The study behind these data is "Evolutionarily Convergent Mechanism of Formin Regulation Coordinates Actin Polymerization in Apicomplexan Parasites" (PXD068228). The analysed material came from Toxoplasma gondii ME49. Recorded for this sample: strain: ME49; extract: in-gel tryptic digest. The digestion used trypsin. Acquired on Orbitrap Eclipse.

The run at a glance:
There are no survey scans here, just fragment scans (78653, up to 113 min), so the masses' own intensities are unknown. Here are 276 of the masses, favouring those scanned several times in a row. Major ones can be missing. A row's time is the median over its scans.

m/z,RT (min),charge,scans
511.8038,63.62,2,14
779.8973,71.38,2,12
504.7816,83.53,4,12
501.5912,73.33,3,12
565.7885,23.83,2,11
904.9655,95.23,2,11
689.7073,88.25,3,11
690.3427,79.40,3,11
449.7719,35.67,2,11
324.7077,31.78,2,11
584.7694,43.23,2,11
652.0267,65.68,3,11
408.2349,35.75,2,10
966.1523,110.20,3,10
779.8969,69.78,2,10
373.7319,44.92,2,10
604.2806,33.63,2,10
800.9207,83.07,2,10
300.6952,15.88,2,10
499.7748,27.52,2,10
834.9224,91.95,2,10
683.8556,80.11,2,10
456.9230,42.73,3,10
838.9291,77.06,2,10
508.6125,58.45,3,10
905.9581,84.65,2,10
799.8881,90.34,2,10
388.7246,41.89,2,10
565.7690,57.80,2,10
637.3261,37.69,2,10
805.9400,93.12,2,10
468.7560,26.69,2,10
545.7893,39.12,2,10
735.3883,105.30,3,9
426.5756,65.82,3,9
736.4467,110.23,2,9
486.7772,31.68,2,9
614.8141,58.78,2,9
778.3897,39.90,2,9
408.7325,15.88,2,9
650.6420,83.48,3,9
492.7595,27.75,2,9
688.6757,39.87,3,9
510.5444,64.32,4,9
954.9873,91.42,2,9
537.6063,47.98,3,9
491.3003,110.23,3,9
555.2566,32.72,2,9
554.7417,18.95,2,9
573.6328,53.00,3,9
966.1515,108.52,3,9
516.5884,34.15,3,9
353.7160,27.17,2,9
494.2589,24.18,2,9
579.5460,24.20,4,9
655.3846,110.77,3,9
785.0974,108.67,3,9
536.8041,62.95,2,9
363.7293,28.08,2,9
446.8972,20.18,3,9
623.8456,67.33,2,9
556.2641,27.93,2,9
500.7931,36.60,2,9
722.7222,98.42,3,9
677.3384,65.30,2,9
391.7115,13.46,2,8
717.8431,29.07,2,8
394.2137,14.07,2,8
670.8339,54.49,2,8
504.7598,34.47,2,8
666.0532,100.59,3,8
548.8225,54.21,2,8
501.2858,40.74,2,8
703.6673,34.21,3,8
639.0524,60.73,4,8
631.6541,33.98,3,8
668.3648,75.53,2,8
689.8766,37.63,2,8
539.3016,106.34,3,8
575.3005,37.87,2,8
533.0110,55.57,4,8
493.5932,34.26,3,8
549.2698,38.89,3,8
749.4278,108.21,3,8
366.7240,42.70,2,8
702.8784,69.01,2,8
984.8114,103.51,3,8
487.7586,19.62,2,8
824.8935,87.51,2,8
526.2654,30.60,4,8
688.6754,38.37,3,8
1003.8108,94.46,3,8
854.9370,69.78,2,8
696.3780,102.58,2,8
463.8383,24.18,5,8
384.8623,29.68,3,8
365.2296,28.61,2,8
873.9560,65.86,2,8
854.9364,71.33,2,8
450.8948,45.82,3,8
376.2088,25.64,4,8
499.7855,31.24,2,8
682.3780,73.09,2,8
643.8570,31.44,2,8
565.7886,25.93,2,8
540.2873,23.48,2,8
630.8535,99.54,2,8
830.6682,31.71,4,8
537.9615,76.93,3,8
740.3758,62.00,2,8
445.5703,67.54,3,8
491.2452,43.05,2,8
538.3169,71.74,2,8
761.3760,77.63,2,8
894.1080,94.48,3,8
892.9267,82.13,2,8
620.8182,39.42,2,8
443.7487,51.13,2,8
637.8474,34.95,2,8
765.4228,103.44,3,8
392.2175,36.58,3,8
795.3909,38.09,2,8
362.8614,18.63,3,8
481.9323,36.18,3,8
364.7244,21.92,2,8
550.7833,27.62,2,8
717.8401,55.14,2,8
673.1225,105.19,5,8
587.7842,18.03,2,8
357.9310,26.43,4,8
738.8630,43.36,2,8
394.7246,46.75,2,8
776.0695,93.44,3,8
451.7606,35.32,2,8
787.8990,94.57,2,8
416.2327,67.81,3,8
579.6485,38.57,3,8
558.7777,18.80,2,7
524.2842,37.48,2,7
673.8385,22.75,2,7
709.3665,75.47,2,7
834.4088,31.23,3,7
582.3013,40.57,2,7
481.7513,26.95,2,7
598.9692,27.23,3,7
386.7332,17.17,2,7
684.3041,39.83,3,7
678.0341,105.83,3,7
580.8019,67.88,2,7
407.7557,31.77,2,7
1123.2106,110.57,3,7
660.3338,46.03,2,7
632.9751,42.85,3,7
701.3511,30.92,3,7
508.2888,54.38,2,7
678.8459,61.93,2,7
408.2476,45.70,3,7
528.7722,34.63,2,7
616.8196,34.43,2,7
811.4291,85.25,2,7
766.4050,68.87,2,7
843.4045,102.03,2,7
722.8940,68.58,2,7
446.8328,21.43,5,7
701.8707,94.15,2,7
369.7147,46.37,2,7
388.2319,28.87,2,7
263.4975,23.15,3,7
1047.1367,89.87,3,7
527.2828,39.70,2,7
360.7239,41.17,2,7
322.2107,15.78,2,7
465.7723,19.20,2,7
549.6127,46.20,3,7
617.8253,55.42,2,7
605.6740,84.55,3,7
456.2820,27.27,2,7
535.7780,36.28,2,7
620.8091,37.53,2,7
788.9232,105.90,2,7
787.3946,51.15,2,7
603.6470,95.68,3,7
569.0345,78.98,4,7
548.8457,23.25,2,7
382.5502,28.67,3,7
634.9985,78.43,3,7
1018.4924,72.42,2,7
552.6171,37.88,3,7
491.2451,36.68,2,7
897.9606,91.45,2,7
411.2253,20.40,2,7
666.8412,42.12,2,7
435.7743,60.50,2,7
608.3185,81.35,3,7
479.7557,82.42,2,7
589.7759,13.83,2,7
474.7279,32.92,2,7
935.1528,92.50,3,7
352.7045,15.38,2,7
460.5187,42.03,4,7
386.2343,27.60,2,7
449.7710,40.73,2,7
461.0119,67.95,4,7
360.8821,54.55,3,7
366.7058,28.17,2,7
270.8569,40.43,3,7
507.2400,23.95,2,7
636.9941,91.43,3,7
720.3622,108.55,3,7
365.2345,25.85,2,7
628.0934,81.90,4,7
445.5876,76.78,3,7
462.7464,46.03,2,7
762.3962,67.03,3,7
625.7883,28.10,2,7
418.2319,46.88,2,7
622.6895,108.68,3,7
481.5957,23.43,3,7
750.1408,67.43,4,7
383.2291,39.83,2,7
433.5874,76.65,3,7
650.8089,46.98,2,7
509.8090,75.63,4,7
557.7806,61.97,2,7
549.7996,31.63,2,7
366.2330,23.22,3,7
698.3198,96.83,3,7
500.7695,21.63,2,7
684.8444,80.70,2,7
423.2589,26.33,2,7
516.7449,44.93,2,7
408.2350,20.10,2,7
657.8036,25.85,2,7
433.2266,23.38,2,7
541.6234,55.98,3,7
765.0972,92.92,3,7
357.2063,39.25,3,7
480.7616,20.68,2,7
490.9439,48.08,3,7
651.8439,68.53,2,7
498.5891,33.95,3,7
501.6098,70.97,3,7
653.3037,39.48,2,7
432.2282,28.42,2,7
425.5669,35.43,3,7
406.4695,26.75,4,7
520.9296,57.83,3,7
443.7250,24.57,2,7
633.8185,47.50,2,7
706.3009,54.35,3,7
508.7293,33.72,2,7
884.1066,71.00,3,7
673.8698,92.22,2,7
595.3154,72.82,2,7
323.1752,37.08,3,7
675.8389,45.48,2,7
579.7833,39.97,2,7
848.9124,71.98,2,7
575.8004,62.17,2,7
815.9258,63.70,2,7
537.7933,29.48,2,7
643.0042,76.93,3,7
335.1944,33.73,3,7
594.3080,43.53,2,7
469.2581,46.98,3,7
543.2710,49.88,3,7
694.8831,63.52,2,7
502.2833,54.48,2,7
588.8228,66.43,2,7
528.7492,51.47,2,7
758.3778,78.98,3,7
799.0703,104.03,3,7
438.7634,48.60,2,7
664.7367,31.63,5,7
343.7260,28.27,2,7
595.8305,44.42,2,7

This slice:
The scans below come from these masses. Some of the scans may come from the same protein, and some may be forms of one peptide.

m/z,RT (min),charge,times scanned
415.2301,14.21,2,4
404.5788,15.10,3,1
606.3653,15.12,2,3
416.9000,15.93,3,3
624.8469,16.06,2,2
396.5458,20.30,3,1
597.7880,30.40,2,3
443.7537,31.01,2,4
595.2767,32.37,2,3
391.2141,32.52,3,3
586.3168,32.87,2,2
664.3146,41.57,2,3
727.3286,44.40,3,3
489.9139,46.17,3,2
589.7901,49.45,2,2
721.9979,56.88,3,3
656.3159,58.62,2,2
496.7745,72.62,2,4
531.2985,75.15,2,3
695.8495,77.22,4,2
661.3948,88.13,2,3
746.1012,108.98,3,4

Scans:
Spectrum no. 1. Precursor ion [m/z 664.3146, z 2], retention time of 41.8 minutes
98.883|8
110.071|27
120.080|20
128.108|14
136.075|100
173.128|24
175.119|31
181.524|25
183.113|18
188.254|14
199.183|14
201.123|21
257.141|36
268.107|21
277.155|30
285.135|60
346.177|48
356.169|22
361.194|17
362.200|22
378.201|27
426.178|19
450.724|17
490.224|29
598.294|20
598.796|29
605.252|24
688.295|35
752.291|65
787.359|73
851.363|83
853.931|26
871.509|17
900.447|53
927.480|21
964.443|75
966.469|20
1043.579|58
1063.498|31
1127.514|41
Fragment ions: 175.12 (y1); 490.22 (y4); 605.25 (y5); 752.29 (y6); 851.36 (y7); 426.18 (y7++); 964.44 (y8); 1127.51 (y9); 201.12 (b2); 787.36 (y7-CH4SO); 900.45 (y8-CH4SO); 1063.50 (y9-CH4SO); 183.11 (b2-H2O); 346.18 (b3-H2O); 173.13 (a2); 277.16 (internal YL); 378.20 (internal TYL); 136.08 (imm. Y)
Rank 1: VTYLVM[Oxidation]DEADR
How sure: firm
Runners-up: n/a
Protein: RNA helicase (DDX17, S8EZK1)

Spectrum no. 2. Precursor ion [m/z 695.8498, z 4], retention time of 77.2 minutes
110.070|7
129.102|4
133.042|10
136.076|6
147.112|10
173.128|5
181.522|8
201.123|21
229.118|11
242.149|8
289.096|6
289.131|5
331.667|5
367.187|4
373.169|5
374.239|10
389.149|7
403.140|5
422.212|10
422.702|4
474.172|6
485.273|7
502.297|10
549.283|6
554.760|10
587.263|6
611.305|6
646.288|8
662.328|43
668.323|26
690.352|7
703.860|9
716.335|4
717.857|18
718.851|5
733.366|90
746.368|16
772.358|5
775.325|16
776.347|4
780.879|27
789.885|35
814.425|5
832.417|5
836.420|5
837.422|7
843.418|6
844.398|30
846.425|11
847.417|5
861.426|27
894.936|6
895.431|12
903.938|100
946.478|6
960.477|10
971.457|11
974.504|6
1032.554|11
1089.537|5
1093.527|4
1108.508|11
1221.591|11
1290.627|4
Fragment ions: 147.11 (y1); 374.24 (y3); 502.30 (y4); 662.33 (y5); 331.67 (y5++); 733.37 (y6); 367.19 (y6++); 861.43 (y7); 974.50 (y8); 1089.54 (y9); 229.12 (b2); 389.15 (b3); 646.29 (b5); 775.33 (b6); 971.46 (b8); 1108.51 (b9); 554.76 (b9++); 1221.59 (b10); 611.31 (b10++); 668.32 (b11++); 717.86 (b12++); 746.37 (b13++); 789.89 (b14++); 846.43 (b15++); 903.94 (b16++); 960.48 (b17++); 129.10 (y1-H2O); 485.27 (y4-NH3); 716.34 (y6-NH3); 844.40 (y7-NH3); 422.70 (y7-NH3++); 946.48 (y17-NH3++); 780.88 (b14-H2O++); 837.42 (b15-H2O++); 894.94 (b16-H2O++); 895.43 (b16-NH3++); 201.12 (a2); 242.15 (internal LQ); 289.10 (internal C[Carbamidomethyl]Q); 289.13 (internal C[Carbamidomethyl]K); 373.17 (internal GSLD); 403.14 (internal C[Carbamidomethyl]QN); 110.07 (imm. H); 133.04 (imm. C(cam))
Rank 1: DLC[Carbamidomethyl]KEEPVHINVGSLDLQAC[Carbamidomethyl]QNIK
How sure: firm
Runners-up: n/a
Protein: RNA helicase (DDX17, S8EZK1)

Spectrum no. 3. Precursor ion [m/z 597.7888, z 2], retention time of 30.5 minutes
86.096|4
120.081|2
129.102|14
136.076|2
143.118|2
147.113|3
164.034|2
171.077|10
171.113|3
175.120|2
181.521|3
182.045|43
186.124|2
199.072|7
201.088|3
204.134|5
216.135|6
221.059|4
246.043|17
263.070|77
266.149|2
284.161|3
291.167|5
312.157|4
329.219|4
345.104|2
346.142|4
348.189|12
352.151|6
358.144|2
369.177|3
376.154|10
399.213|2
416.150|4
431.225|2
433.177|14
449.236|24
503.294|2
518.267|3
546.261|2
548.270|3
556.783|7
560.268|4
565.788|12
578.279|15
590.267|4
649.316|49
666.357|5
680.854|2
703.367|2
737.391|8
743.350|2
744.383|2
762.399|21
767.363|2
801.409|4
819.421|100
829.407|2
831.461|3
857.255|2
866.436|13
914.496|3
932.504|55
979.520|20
Fragment ions: 147.11 (y1); 204.13 (y2); 291.17 (y3); 348.19 (y4); 449.24 (y5); 578.28 (y6); 649.32 (y7); 762.40 (y8); 819.42 (y9); 932.50 (y10); 263.07 (b2); 376.15 (b3); 433.18 (b4); 546.26 (b5); 129.10 (y1-H2O); 186.12 (y2-H2O); 431.23 (y5-H2O); 560.27 (y6-H2O); 744.38 (y8-H2O); 801.41 (y9-H2O); 914.50 (y10-H2O); 199.07 (b2-CH4SO); 312.16 (b3-CH4SO); 358.14 (b3-H2O); 369.18 (b4-CH4SO); 518.27 (a5); 565.79 (precursor-CH4SO++); 143.12 (internal IG-CO); 171.11 (internal IG); 201.09 (internal AE); 86.10 (imm. L/I)
Rank 1: DM[Oxidation]IGIAETGSGK
How sure: firm
Runners-up: n/a
Protein: RNA helicase (DDX17, S8EZK1)
Likely interfering peptide: SKLEAYISQR (2+), giving 175.12 (y1); 216.14 (b2); 329.22 (b3); 503.29 (y4); 666.36 (y5); 737.39 (y6); 866.44 (y7); 979.52 (y8)

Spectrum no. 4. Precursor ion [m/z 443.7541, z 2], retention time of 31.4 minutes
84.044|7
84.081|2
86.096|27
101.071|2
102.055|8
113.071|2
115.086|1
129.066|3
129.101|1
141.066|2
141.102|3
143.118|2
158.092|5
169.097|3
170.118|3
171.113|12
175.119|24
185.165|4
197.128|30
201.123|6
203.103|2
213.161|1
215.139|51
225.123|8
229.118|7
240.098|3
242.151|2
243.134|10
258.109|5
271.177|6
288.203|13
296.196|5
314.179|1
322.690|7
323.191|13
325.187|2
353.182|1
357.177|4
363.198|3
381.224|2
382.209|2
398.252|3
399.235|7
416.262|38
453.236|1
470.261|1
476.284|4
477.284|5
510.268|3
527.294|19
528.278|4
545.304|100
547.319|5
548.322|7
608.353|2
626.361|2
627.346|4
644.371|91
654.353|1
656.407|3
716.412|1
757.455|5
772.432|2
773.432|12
Fragment ions: 175.12 (y1); 288.20 (y2); 416.26 (y3); 545.30 (y4); 644.37 (y5); 322.69 (y5++); 757.46 (y6); 243.13 (b2); 158.09 (y1-NH3); 271.18 (y2-NH3); 398.25 (y3-H2O); 399.24 (y3-NH3); 527.29 (y4-H2O); 528.28 (y4-NH3); 626.36 (y5-H2O); 627.35 (y5-NH3); 314.18 (y5-NH3++); 225.12 (b2-H2O); 453.24 (b4-H2O); 102.06 (a1); 215.14 (a2); 185.17 (internal LV-CO); 201.12 (internal VE-CO); 213.16 (internal LV); 229.12 (internal VE); 240.10 (internal EQ-H2O); 242.15 (internal QI); 258.11 (internal EQ); 357.18 (internal VEQ); 470.26 (internal LVEQ); 84.04 (imm. E-H2O); 86.10 (imm. L/I); 101.07 (imm. Q)
Rank 1: ELVEQIR
How sure: firm
Runners-up: n/a
Protein: RNA helicase (DDX17, S8EZK1)

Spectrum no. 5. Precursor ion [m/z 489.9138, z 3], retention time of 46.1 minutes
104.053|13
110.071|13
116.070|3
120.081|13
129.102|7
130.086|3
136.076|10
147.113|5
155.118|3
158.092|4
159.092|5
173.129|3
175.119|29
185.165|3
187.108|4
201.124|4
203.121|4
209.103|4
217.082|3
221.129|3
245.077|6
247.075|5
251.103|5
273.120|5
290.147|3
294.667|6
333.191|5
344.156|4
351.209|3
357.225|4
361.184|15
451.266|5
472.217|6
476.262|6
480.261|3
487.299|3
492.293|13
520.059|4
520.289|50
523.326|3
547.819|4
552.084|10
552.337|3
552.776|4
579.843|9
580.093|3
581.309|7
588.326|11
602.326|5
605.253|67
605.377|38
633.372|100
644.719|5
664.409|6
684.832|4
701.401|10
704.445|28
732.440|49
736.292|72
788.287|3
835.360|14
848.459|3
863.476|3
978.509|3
Fragment ions: 175.12 (y1); 290.15 (y2); 361.18 (y3); 605.25 (y5); 736.29 (y6); 835.36 (y7); 357.23 (b3); 520.29 (b4); 633.37 (b5); 732.44 (b6); 863.48 (b7); 978.51 (b8); 158.09 (y1-NH3); 273.12 (y2-NH3); 344.16 (y3-NH3); 472.22 (y4-H2O); 120.08 (b2-NH3++); 492.29 (a4); 605.38 (a5); 704.45 (a6); 173.13 (internal VT-CO); 201.12 (internal VT); 217.08 (internal DE-CO); 245.08 (internal DE); 247.08 (internal MD); 104.05 (imm. M); 136.08 (imm. Y)
Rank 1: RVTYLVMDEADR
How sure: firm
Runners-up: n/a
Protein: RNA helicase (DDX17, S8EZK1)

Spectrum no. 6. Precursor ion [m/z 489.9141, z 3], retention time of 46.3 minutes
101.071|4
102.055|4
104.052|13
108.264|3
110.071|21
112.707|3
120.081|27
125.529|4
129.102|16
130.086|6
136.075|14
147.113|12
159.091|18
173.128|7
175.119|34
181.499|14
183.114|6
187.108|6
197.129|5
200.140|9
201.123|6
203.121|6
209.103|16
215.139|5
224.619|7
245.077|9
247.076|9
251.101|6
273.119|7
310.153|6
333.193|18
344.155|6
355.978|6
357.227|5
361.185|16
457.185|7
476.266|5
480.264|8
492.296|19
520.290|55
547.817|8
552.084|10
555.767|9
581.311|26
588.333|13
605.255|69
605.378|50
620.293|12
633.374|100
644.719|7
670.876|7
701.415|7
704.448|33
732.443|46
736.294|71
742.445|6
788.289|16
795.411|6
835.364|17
Same precursor as scan 5 and at about the same time. The peaks in common include that scan's b4, b5, b6, y1, y3, y5, y6 and y7.
Fragment ions: 175.12 (y1); 361.19 (y3); 605.26 (y5); 736.29 (y6); 835.36 (y7); 357.23 (b3); 520.29 (b4); 633.37 (b5); 732.44 (b6); 273.12 (y2-NH3); 344.16 (y3-NH3); 120.08 (b2-NH3++); 492.30 (a4); 605.38 (a5); 704.45 (a6); 173.13 (internal VT-CO); 183.11 (internal VT-H2O); 201.12 (internal VT); 245.08 (internal DE); 247.08 (internal MD); 102.06 (imm. E); 104.05 (imm. M); 136.08 (imm. Y)
Rank 1: RVTYLVMDEADR
How sure: firm
Runners-up: n/a
Protein: RNA helicase (DDX17, S8EZK1)

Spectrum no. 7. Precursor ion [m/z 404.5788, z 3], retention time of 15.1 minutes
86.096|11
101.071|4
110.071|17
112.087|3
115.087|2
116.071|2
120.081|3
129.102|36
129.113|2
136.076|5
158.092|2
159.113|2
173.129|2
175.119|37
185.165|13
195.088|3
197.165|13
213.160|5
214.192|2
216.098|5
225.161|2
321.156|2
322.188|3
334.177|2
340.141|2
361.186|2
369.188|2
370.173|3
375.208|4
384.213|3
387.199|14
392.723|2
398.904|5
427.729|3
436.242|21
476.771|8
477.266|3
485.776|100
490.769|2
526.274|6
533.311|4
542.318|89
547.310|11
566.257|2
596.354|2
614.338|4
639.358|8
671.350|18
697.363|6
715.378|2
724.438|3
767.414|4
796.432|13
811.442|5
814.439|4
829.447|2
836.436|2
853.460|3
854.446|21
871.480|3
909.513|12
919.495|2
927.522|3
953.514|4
Fragment ions: 175.12 (y1); 387.20 (y3); 392.72 (y6++); 871.48 (y7); 436.24 (y7++); 485.78 (y8++); 542.32 (y9++); 158.09 (y1-NH3); 369.19 (y3-H2O); 370.17 (y3-NH3); 526.27 (y4-NH3); 639.36 (y5-NH3); 767.41 (y6-NH3); 384.21 (y6-NH3++); 853.46 (y7-H2O); 854.45 (y7-NH3); 427.73 (y7-NH3++); 953.51 (y8-NH3); 476.77 (y8-H2O++); 477.27 (y8-NH3++); 533.31 (y9-H2O++); 225.16 (b2-NH3); 214.19 (a2); 398.90 (precursor-NH3+++); 185.17 (internal IV-CO); 213.16 (internal IV); 216.10 (internal SQ); 86.10 (imm. L/I); 101.07 (imm. Q); 112.09 (imm. R-NH3); 129.11 (imm. R)
Rank 1: KIVSQIRPDR
How sure: firm
Runners-up: n/a
Protein: RNA helicase (DDX17, S8EZK1)

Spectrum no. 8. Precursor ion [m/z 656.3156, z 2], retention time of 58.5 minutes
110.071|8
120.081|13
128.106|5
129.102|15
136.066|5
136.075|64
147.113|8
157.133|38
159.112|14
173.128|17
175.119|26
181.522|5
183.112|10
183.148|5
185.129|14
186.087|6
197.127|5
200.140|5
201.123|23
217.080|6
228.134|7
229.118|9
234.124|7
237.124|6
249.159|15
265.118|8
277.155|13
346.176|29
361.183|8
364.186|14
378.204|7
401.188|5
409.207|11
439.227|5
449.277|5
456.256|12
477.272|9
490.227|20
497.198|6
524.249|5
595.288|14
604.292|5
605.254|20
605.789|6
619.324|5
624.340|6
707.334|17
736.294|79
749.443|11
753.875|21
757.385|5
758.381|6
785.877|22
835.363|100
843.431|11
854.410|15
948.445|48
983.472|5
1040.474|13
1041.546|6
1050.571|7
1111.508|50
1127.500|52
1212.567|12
Against scan 1, this peptide measures about 16.00 Da lighter. The peaks in common include scan 1's b2, y1, y4 and y5. Moved by the same mass: scan 1's y6 to 736.29, y7 to 835.36, y8 to 948.45, y9 to 1111.51.
Fragment ions: 175.12 (y1); 361.18 (y3); 490.23 (y4); 605.25 (y5); 736.29 (y6); 835.36 (y7); 948.45 (y8); 1111.51 (y9); 1212.57 (y10); 201.12 (b2); 364.19 (b3); 477.27 (b4); 183.11 (b2-H2O); 346.18 (b3-H2O); 173.13 (a2); 449.28 (a4); 237.12 (internal TY-CO); 249.16 (internal YL-CO); 265.12 (internal TY); 277.16 (internal YL); 378.20 (internal TYL); 136.08 (imm. Y)
Rank 1: VTYLVMDEADR
How sure: firm
Runners-up: n/a
Protein: RNA helicase (DDX17, S8EZK1)

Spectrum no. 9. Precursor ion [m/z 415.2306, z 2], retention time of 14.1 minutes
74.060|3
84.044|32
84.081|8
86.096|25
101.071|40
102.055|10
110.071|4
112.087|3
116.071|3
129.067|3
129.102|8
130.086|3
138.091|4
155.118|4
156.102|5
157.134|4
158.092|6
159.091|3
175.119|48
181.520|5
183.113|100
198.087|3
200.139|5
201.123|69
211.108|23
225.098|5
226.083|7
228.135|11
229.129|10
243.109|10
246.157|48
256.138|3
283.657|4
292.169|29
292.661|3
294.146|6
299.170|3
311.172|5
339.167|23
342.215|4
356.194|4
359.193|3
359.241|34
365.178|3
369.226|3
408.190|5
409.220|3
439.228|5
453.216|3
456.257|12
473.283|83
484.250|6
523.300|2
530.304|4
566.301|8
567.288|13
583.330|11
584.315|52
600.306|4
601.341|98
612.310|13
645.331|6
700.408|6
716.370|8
Fragment ions: 175.12 (y1); 246.16 (y2); 359.24 (y3); 473.28 (y4); 601.34 (y5); 700.41 (y6); 158.09 (y1-NH3); 229.13 (y2-NH3); 342.22 (y3-NH3); 456.26 (y4-NH3); 292.66 (y5-NH3++); 211.11 (b2-H2O); 339.17 (b3-H2O); 102.06 (a1); 201.12 (a2); 200.14 (internal VQ-CO); 228.14 (internal VQ); 243.11 (internal QN); 299.17 (internal NLA); 356.19 (internal QNL); 84.04 (imm. E-H2O); 86.10 (imm. L/I); 101.07 (imm. Q); 112.09 (imm. R-NH3)
Rank 1: EVQNLAR
How sure: firm
Runners-up: n/a
Protein: RNA helicase (DDX17, S8EZK1)

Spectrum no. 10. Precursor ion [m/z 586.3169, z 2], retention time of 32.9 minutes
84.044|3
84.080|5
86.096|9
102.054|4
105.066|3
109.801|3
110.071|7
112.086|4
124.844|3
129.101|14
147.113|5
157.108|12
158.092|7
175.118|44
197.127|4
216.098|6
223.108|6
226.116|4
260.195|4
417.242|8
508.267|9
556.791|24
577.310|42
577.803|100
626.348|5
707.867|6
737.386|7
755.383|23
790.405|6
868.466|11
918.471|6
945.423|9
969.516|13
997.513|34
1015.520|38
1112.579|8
Fragment ions: 175.12 (y1); 417.24 (y3); 790.41 (y6); 918.47 (y7); 1015.52 (y8); 508.27 (y8++); 626.35 (b5); 755.38 (b6); 868.47 (b7); 997.51 (b8); 157.11 (y1-H2O); 158.09 (y1-NH3); 737.39 (b6-H2O); 969.52 (a8); 577.31 (precursor-H2O++); 577.80 (precursor-NH3++); 226.12 (internal PQ); 84.04 (imm. E-H2O); 86.10 (imm. L/I); 102.05 (imm. E); 112.09 (imm. R-NH3)
Rank 1: RPQIMELER
How sure: firm
Runners-up: n/a
Protein: RNA helicase (DDX17, S8EZK1)

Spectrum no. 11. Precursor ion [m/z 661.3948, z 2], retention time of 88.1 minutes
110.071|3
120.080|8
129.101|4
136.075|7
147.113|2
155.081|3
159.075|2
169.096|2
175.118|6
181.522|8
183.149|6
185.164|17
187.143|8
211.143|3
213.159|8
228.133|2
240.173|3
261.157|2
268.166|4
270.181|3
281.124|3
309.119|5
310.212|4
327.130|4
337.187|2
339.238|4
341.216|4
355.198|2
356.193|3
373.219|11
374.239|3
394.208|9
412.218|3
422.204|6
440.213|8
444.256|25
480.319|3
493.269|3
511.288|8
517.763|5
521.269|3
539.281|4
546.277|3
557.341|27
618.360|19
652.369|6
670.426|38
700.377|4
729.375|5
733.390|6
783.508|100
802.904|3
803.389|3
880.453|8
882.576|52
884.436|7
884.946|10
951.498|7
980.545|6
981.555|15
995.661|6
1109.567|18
Fragment ions: 175.12 (y1); 373.22 (y3); 444.26 (y4); 557.34 (y5); 670.43 (y6); 783.51 (y7); 882.58 (y8); 995.66 (y9); 327.13 (b4); 440.21 (b5); 539.28 (b6); 652.37 (b7); 356.19 (y3-NH3); 309.12 (b4-H2O); 422.20 (b5-H2O); 521.27 (b6-H2O); 412.22 (a5); 511.29 (a6); 155.08 (internal GP); 169.10 (internal AP); 183.15 (internal PI-CO); 185.16 (internal IV-CO); 211.14 (internal PI); 213.16 (internal IV); 268.17 (internal GPI); 310.21 (internal PIV)
Rank 1: GDGPIVLILAPTR
How sure: firm
Runners-up: n/a
Protein: RNA helicase (DDX17, S8EZK1)

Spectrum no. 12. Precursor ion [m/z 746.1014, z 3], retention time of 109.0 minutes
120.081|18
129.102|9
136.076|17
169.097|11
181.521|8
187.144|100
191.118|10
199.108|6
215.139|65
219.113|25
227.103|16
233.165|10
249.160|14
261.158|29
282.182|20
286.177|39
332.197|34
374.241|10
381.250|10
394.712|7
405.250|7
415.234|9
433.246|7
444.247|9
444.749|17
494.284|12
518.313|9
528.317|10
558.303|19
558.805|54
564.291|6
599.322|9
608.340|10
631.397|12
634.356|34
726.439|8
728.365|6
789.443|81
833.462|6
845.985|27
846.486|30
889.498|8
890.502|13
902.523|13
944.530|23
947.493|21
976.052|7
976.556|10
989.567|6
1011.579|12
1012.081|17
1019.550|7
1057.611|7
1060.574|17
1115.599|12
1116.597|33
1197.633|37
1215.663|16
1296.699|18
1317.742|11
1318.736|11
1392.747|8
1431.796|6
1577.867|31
Fragment ions: 261.16 (y2); 374.24 (y3); 634.36 (y5); 833.46 (y7); 947.49 (y8); 1060.57 (y9); 1197.63 (y10); 599.32 (y10++); 1296.70 (y11); 1577.87 (y14); 789.44 (y14++); 845.99 (y15++); 902.52 (y16++); 976.05 (y17++); 1011.58 (y18++); 215.14 (b2); 286.18 (b3); 433.25 (b4); 129.10 (y1-H2O); 1392.75 (y12-NH3); 415.23 (b4-H2O); 528.32 (b5-H2O); 187.14 (a2); 405.25 (a4); 169.10 (internal PA); 191.12 (internal AF-CO); 219.11 (internal AF); 282.18 (internal LPA); 332.20 (internal LAF); 381.25 (internal PAIV); 120.08 (imm. F); 136.08 (imm. Y); 846.49 (y15++ isotope); 976.56 (y17++ isotope); 1012.08 (y18++ isotope)
Rank 1: TLAFLLPAIVHINAQPYLNK
How sure: firm
Runners-up: n/a
Protein: RNA helicase (DDX17, S8EZK1)

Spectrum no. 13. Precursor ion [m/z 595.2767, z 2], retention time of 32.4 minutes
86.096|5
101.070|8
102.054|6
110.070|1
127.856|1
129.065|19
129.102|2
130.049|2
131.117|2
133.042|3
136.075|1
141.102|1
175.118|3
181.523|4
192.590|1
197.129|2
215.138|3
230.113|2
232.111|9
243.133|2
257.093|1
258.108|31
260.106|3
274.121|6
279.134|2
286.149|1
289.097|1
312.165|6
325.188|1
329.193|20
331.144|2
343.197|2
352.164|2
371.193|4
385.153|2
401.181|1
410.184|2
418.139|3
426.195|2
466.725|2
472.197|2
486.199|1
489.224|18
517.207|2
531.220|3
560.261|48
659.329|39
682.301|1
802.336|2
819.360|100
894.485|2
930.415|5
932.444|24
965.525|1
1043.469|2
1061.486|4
Fragment ions: 175.12 (y1); 329.19 (y3); 489.22 (y4); 560.26 (y5); 659.33 (y6); 819.36 (y7); 410.18 (y7++); 932.44 (y8); 466.73 (y8++); 1061.49 (y9); 129.07 (b2); 258.11 (b3); 371.19 (b4); 531.22 (b5); 312.17 (y3-NH3); 472.20 (y4-NH3); 802.34 (y7-NH3); 1043.47 (y9-H2O); 101.07 (a2); 230.11 (a3); 343.20 (a4); 215.14 (internal EI-CO); 232.11 (internal C[Carbamidomethyl]V-CO); 243.13 (internal EI); 260.11 (internal C[Carbamidomethyl]V); 274.12 (internal IC[Carbamidomethyl]); 331.14 (internal C[Carbamidomethyl]VA); 86.10 (imm. L/I); 102.05 (imm. E); 133.04 (imm. C(cam))
Rank 1: GAEIC[Carbamidomethyl]VAC[Carbamidomethyl]PGR
How sure: firm
Runners-up: n/a
Protein: RNA helicase (DDX17, S8EZK1)

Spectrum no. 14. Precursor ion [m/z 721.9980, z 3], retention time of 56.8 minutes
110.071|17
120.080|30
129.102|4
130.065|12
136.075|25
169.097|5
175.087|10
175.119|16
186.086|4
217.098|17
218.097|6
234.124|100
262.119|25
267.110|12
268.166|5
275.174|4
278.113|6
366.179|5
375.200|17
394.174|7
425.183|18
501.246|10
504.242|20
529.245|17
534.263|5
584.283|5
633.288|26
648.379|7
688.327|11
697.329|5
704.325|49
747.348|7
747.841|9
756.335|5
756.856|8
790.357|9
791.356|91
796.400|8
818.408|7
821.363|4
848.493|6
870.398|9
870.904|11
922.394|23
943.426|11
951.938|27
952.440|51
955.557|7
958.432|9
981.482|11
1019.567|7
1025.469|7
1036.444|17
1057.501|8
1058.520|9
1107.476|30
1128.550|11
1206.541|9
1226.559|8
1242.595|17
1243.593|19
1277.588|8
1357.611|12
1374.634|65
Fragment ions: 175.12 (y1); 375.20 (y3); 504.24 (y4); 633.29 (y5); 704.33 (y6); 791.36 (y7); 922.39 (y8); 1036.44 (y9); 1107.48 (y10); 1206.54 (y11); 1277.59 (y12); 1374.63 (y13); 870.40 (y16++); 951.94 (y17++); 1025.47 (y18++); 262.12 (b2); 425.18 (b3); 790.36 (b6); 958.43 (b8); 1057.50 (b9); 1128.55 (b10); 1242.60 (b11); 1357.61 (y13-NH3); 747.35 (y14-H2O++); 747.84 (y14-NH3++); 943.43 (y17-NH3++); 234.12 (a2); 169.10 (internal PA); 186.09 (internal AN); 267.11 (internal EH); 268.17 (internal PAV); 366.18 (internal VEH); 529.25 (internal YVEH); 584.28 (internal PAVANM); 110.07 (imm. H); 120.08 (imm. F); 136.08 (imm. Y); 870.90 (y16++ isotope); 952.44 (y17++ isotope); 1243.59 (b11 isotope)
Rank 1: NFYVEHPAVANMSAEEAER
How sure: firm
Runners-up: n/a
Protein: RNA helicase (DDX17, S8EZK1)

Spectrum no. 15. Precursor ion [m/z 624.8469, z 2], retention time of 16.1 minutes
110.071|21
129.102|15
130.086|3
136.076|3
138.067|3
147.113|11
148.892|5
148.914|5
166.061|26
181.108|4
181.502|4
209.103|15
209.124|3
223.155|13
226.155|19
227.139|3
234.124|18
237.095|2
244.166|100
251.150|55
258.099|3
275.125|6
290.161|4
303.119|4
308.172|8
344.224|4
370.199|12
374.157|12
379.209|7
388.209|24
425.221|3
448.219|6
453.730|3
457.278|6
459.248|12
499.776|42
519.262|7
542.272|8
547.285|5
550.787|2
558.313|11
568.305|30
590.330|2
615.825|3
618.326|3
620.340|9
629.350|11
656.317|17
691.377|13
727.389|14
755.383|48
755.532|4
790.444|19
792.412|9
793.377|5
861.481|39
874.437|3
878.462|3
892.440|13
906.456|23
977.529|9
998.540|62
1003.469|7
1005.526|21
Fragment ions: 147.11 (y1); 244.17 (y2); 457.28 (y5); 620.34 (y6); 691.38 (y7); 790.44 (y8); 861.48 (y9); 998.54 (y10); 499.78 (y10++); 568.31 (y11++); 251.15 (b2); 388.21 (b3); 459.25 (b4); 558.31 (b5); 629.35 (b6); 792.41 (b7); 425.22 (b8++); 906.46 (b9); 453.73 (b9++); 1005.53 (b10); 129.10 (y1-H2O); 130.09 (y1-NH3); 226.16 (y2-H2O); 227.14 (y2-NH3); 370.20 (b3-H2O); 223.16 (a2); 878.46 (a9); 977.53 (a10); 181.11 (internal HA-CO); 209.10 (internal HA); 275.13 (internal HH); 308.17 (internal HAV); 379.21 (internal HAVA); 110.07 (imm. H); 136.08 (imm. Y)
Rank 1: IHHAVAYGGVPK
How sure: firm
Runners-up: n/a
Protein: RNA helicase (DDX17, S8EZK1)

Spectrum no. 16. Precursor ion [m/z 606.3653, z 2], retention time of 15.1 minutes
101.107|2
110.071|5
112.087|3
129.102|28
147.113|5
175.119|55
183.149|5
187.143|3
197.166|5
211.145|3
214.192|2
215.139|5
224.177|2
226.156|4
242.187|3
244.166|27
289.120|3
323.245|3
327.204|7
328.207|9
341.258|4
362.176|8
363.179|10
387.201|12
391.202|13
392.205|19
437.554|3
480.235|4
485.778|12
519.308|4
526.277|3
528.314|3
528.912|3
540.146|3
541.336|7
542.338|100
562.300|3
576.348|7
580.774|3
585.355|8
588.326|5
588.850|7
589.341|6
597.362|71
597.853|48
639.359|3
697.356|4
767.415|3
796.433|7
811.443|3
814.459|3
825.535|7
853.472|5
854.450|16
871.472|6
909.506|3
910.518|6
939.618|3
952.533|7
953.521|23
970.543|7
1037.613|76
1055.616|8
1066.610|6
Same neutral mass as scan 7, in a different charge state and at about the same time. The peaks in common include that scan's y1, y3, y7 and y8++.
Fragment ions: 175.12 (y1); 387.20 (y3); 871.47 (y7); 970.54 (y8); 485.78 (y8++); 242.19 (b2); 341.26 (b3); 825.54 (b7); 1037.61 (b9); 519.31 (b9++); 526.28 (y4-NH3); 639.36 (y5-NH3); 767.42 (y6-NH3); 853.47 (y7-H2O); 854.45 (y7-NH3); 952.53 (y8-H2O); 953.52 (y8-NH3); 1066.61 (y9-NH3); 224.18 (b2-H2O); 323.25 (b3-H2O); 101.11 (a1); 214.19 (a2); 597.36 (precursor-H2O++); 597.85 (precursor-NH3++); 112.09 (imm. R-NH3)
Rank 1: KIVSQIRPDR
How sure: good
Runners-up: n/a
Protein: RNA helicase (DDX17, S8EZK1)

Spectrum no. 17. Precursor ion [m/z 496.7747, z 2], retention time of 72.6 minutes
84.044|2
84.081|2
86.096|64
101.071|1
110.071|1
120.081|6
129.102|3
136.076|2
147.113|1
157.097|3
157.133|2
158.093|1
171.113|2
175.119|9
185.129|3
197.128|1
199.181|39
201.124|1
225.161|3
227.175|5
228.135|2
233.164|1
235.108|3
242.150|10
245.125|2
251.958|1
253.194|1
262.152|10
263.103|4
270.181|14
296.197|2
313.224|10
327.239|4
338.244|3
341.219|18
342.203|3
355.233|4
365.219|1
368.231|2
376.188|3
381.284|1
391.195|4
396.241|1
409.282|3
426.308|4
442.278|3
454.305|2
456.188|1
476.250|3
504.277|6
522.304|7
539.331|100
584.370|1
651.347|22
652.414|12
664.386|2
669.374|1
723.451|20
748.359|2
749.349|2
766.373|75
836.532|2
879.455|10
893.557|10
Fragment ions: 175.12 (y1); 262.15 (y2); 391.20 (y3); 504.28 (y4); 651.35 (y5); 766.37 (y6); 879.46 (y7); 227.18 (b2); 342.20 (b3); 158.09 (y1-NH3); 245.13 (y2-NH3); 748.36 (y6-H2O); 749.35 (y6-NH3); 199.18 (a2); 235.11 (internal DF-CO); 263.10 (internal DF); 376.19 (internal IDF); 84.04 (imm. E-H2O); 86.10 (imm. L/I); 120.08 (imm. F)
Rank 1: LIDFLESR
How sure: firm
Runners-up: n/a
Protein: RNA helicase (DDX17, S8EZK1)
Likely interfering peptide: VGLAIPGPLR (2+), giving 157.10 (b2); 270.18 (b3); 341.22 (b4); 442.28 (y4); 454.31 (b5); 539.33 (y5); 652.41 (y6); 723.45 (y7); 836.53 (y8); 893.56 (y9)

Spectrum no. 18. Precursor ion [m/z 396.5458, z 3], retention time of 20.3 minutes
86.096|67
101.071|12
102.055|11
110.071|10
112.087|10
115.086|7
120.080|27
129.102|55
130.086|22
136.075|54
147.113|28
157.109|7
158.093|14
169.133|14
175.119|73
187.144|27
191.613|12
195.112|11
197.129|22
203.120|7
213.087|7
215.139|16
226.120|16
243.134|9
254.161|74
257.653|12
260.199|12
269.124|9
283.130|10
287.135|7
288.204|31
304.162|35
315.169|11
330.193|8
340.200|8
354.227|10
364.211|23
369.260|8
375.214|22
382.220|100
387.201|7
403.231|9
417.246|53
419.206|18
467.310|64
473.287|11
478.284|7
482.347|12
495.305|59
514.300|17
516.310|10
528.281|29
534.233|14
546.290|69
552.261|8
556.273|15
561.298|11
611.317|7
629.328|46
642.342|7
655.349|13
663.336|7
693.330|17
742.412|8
Relative to scan 10, the neutral mass is about 16.00 Da heavier. Recurring here: scan 10's y1 and y3. Shifted by that mass: that scan's b5 to 642.34.
Fragment ions: 175.12 (y1); 304.16 (y2); 417.25 (y3); 546.29 (y4); 693.33 (y5); 254.16 (b2); 382.22 (b3); 191.61 (b3++); 495.31 (b4); 642.34 (b5); 157.11 (y1-H2O); 158.09 (y1-NH3); 287.14 (y2-NH3); 528.28 (y4-H2O); 629.33 (y5-CH4SO); 742.41 (y6-CH4SO); 364.21 (b3-H2O); 478.28 (b4-NH3); 354.23 (a3); 467.31 (a4); 375.21 (precursor-CH4SO+++); 215.14 (internal EL-CO); 226.12 (internal PQ); 243.13 (internal EL); 86.10 (imm. L/I); 101.07 (imm. Q); 102.06 (imm. E); 112.09 (imm. R-NH3)
Rank 1: RPQIM[Oxidation]ELER
How sure: firm
Runners-up: n/a
Protein: RNA helicase (DDX17, S8EZK1)

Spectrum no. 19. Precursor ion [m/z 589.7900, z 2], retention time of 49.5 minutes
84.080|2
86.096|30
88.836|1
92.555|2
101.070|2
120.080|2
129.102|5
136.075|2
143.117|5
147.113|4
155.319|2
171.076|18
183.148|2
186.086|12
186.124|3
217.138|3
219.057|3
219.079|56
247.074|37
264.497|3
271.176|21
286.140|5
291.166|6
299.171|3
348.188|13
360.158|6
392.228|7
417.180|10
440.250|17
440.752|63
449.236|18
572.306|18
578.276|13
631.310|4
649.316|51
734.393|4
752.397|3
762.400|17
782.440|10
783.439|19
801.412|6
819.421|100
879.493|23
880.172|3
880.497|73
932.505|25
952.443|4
Against scan 3, the neutral mass is about 16.00 Da lighter. Recurring here: that scan's y3, y4, y5, y6, y7, y8, y9 and y10. Shifted by that mass: that scan's b2 to 247.07, b3 to 360.16, b4 to 417.18.
Fragment ions: 147.11 (y1); 291.17 (y3); 348.19 (y4); 449.24 (y5); 578.28 (y6); 649.32 (y7); 762.40 (y8); 819.42 (y9); 932.51 (y10); 247.07 (b2); 360.16 (b3); 417.18 (b4); 129.10 (y1-H2O); 186.12 (y2-H2O); 631.31 (y7-H2O); 801.41 (y9-H2O); 219.08 (a2); 84.08 (imm. K-NH3); 86.10 (imm. L/I)
Rank 1: DMIGIAETGSGK
How sure: firm
Runners-up: n/a
Protein: RNA helicase (DDX17, S8EZK1)
Likely interfering peptide: AGGLPPLPEQAK (2+), giving 186.09 (b3); 299.17 (b4); 572.31 (y5); 782.44 (y7); 879.49 (y8)

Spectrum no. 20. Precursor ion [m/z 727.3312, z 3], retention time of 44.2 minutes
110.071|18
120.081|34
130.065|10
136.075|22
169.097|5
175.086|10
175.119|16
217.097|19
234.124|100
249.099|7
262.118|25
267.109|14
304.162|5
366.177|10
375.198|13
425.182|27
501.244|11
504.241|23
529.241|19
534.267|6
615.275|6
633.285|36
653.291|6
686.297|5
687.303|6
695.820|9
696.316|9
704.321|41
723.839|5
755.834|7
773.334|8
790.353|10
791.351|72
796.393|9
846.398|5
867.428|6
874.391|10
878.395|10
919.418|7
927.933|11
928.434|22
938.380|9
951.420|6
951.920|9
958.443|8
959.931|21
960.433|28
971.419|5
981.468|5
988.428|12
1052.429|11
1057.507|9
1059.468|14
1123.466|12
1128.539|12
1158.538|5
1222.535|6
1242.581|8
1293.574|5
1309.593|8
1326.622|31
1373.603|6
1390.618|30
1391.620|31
Against scan 14, this peptide measures about 16.00 Da heavier. Recurring here: that scan's b10, b11, y1, y3, y4, y5, y6 and y7. Shifted by that mass: that scan's y8 to 938.38, y9 to 1052.43, y10 to 1123.47, y11 to 1222.54, y12 to 1293.57.
Fragment ions: 175.12 (y1); 304.16 (y2); 375.20 (y3); 504.24 (y4); 633.29 (y5); 704.32 (y6); 791.35 (y7); 938.38 (y8); 1052.43 (y9); 1123.47 (y10); 1222.54 (y11); 1293.57 (y12); 1390.62 (y13); 695.82 (y13++); 878.40 (y16++); 959.93 (y17++); 262.12 (b2); 425.18 (b3); 653.29 (b5); 790.35 (b6); 958.44 (b8); 1057.51 (b9); 1128.54 (b10); 1242.58 (b11); 615.28 (y5-H2O); 874.39 (y8-CH4SO); 988.43 (y9-CH4SO); 1059.47 (y10-CH4SO); 1158.54 (y11-CH4SO); 1326.62 (y13-CH4SO); 1373.60 (y13-NH3); 755.83 (y14-NH3++); 846.40 (y16-CH4SO++); 927.93 (y17-CH4SO++); 951.42 (y17-NH3++); 234.12 (a2); 169.10 (internal PA); 249.10 (internal EH-H2O); 267.11 (internal EH); 366.18 (internal VEH); 529.24 (internal YVEH); 110.07 (imm. H); 120.08 (imm. F); 136.08 (imm. Y); 696.32 (y13++ isotope); 928.43 (y17-CH4SO++ isotope); 951.92 (y17-NH3++ isotope); 960.43 (y17++ isotope); 1391.62 (y13 isotope)
Rank 1: NFYVEHPAVANM[Oxidation]SAEEAER
How sure: firm
Runners-up: n/a
Protein: RNA helicase (DDX17, S8EZK1)

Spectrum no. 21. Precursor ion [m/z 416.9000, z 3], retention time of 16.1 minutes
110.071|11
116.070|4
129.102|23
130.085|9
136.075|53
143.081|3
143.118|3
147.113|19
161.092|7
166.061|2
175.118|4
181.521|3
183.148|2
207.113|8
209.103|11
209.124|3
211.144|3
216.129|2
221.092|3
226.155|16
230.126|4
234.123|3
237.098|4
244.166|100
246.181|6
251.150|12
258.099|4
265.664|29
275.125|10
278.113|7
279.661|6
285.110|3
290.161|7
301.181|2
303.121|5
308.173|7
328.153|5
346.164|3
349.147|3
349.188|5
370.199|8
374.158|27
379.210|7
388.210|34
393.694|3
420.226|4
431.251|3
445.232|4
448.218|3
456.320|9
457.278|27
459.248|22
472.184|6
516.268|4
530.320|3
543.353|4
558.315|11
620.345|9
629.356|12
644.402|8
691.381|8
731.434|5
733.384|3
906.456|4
The same neutral mass as scan 15, at another charge and at about the same time. The peaks in common include scan 15's b5, b6, b9, y1, y2, y5, y6 and y7.
Fragment ions: 147.11 (y1); 244.17 (y2); 457.28 (y5); 620.35 (y6); 691.38 (y7); 431.25 (y9++); 251.15 (b2); 388.21 (b3); 459.25 (b4); 230.13 (b4++); 558.32 (b5); 279.66 (b5++); 629.36 (b6); 906.46 (b9); 129.10 (y1-H2O); 130.09 (y1-NH3); 226.16 (y2-H2O); 370.20 (b3-H2O); 530.32 (a5); 209.10 (internal HA); 221.09 (internal YG); 275.13 (internal HH); 278.11 (internal YGG); 308.17 (internal HAV); 346.16 (internal HHA); 379.21 (internal HAVA); 445.23 (internal HHAV); 110.07 (imm. H); 136.08 (imm. Y)
Rank 1: IHHAVAYGGVPK
How sure: firm
Runners-up: n/a
Protein: RNA helicase (DDX17, S8EZK1)

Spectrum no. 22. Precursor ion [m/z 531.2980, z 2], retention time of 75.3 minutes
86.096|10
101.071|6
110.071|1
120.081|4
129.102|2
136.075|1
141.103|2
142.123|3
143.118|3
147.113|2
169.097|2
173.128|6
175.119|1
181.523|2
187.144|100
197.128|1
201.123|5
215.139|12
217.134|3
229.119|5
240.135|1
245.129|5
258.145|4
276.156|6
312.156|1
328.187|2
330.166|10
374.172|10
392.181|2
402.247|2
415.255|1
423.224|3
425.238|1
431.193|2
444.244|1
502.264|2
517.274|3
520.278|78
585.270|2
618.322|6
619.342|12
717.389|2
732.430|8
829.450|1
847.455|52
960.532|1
Fragment ions: 147.11 (y1); 276.16 (y2); 423.22 (y3); 520.28 (y4); 619.34 (y5); 732.43 (y6); 847.46 (y7); 960.53 (y8); 215.14 (b2); 330.17 (b3); 129.10 (y1-H2O); 258.15 (y2-H2O); 502.26 (y4-H2O); 829.45 (y7-H2O); 197.13 (b2-H2O); 312.16 (b3-H2O); 425.24 (b4-H2O); 187.14 (a2); 201.12 (internal ID-CO); 217.13 (internal PF-CO); 229.12 (internal ID); 245.13 (internal PF); 328.19 (internal DLV); 374.17 (internal PFE); 86.10 (imm. L/I); 120.08 (imm. F)
Rank 1: TIDLVPFEK
How sure: firm
Runners-up: n/a
Protein: RNA helicase (DDX17, S8EZK1)

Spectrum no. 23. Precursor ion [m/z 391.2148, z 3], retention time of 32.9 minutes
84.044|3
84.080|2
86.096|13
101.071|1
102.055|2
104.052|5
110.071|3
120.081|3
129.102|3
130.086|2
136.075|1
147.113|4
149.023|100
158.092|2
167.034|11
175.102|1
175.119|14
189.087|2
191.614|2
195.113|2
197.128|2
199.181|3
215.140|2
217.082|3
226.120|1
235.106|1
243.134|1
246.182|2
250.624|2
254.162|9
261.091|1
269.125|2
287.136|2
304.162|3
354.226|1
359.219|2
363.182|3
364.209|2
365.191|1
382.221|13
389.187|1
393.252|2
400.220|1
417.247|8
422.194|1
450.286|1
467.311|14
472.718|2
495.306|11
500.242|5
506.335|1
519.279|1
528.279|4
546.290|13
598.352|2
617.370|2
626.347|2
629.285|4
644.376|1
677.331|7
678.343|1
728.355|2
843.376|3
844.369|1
Same neutral mass as scan 10, in a different charge state and at about the same time. Shared peaks include that scan's b5, y1 and y3.
Fragment ions: 175.12 (y1); 304.16 (y2); 417.25 (y3); 546.29 (y4); 677.33 (y5); 254.16 (b2); 382.22 (b3); 191.61 (b3++); 495.31 (b4); 626.35 (b5); 158.09 (y1-NH3); 287.14 (y2-NH3); 400.22 (y3-NH3); 528.28 (y4-H2O); 364.21 (b3-H2O); 365.19 (b3-NH3); 354.23 (a3); 467.31 (a4); 598.35 (a5); 84.04 (imm. E-H2O); 86.10 (imm. L/I); 101.07 (imm. Q); 102.06 (imm. E); 104.05 (imm. M)
Rank 1: RPQIMELER
How sure: firm
Runners-up: n/a
Protein: RNA helicase (DDX17, S8EZK1)
Likely interfering peptide: ILTDVEHGMR (3+), giving 363.18 (y3); 500.24 (y4); 629.29 (y5); 728.36 (y6); 843.38 (y7)

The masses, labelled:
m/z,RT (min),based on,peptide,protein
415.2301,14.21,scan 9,EVQNLAR,DDX17
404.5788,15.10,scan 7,KIVSQIRPDR,DDX17
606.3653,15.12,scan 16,KIVSQIRPDR,DDX17
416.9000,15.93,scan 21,IHHAVAYGGVPK,DDX17
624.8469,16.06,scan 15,IHHAVAYGGVPK,DDX17
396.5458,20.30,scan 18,RPQIM[Oxidation]ELER,DDX17
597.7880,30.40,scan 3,DM[Oxidation]IGIAETGSGK,DDX17
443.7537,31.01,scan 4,ELVEQIR,DDX17
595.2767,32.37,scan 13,GAEIC[Carbamidomethyl]VAC[Carbamidomethyl]PGR,DDX17
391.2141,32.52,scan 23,RPQIMELER,DDX17
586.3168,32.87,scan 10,RPQIMELER,DDX17
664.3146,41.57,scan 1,VTYLVM[Oxidation]DEADR,DDX17
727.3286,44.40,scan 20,NFYVEHPAVANM[Oxidation]SAEEAER,DDX17
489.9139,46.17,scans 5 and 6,RVTYLVMDEADR,DDX17
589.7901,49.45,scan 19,DMIGIAETGSGK,DDX17
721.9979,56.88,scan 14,NFYVEHPAVANMSAEEAER,DDX17
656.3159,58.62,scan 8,VTYLVMDEADR,DDX17
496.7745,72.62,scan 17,LIDFLESR,DDX17
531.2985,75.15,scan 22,TIDLVPFEK,DDX17
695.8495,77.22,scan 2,DLC[Carbamidomethyl]KEEPVHINVGSLDLQAC[Carbamidomethyl]QNIK,DDX17
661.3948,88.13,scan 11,GDGPIVLILAPTR,DDX17
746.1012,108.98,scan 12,TLAFLLPAIVHINAQPYLNK,DDX17

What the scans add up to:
- Scans 1, 2, 3, 4, 5, 6, 7, 8, 9, 10, 11, 12, 13, 14, 15, 16, 17, 18, 19, 20, 21, 22 and 23: 15 peptides of RNA helicase (DDX17, S8EZK1). These scans cover residues 82-109, 168-219, 231-270, 276-287, 299-308 and 320-350 of its 550 residues.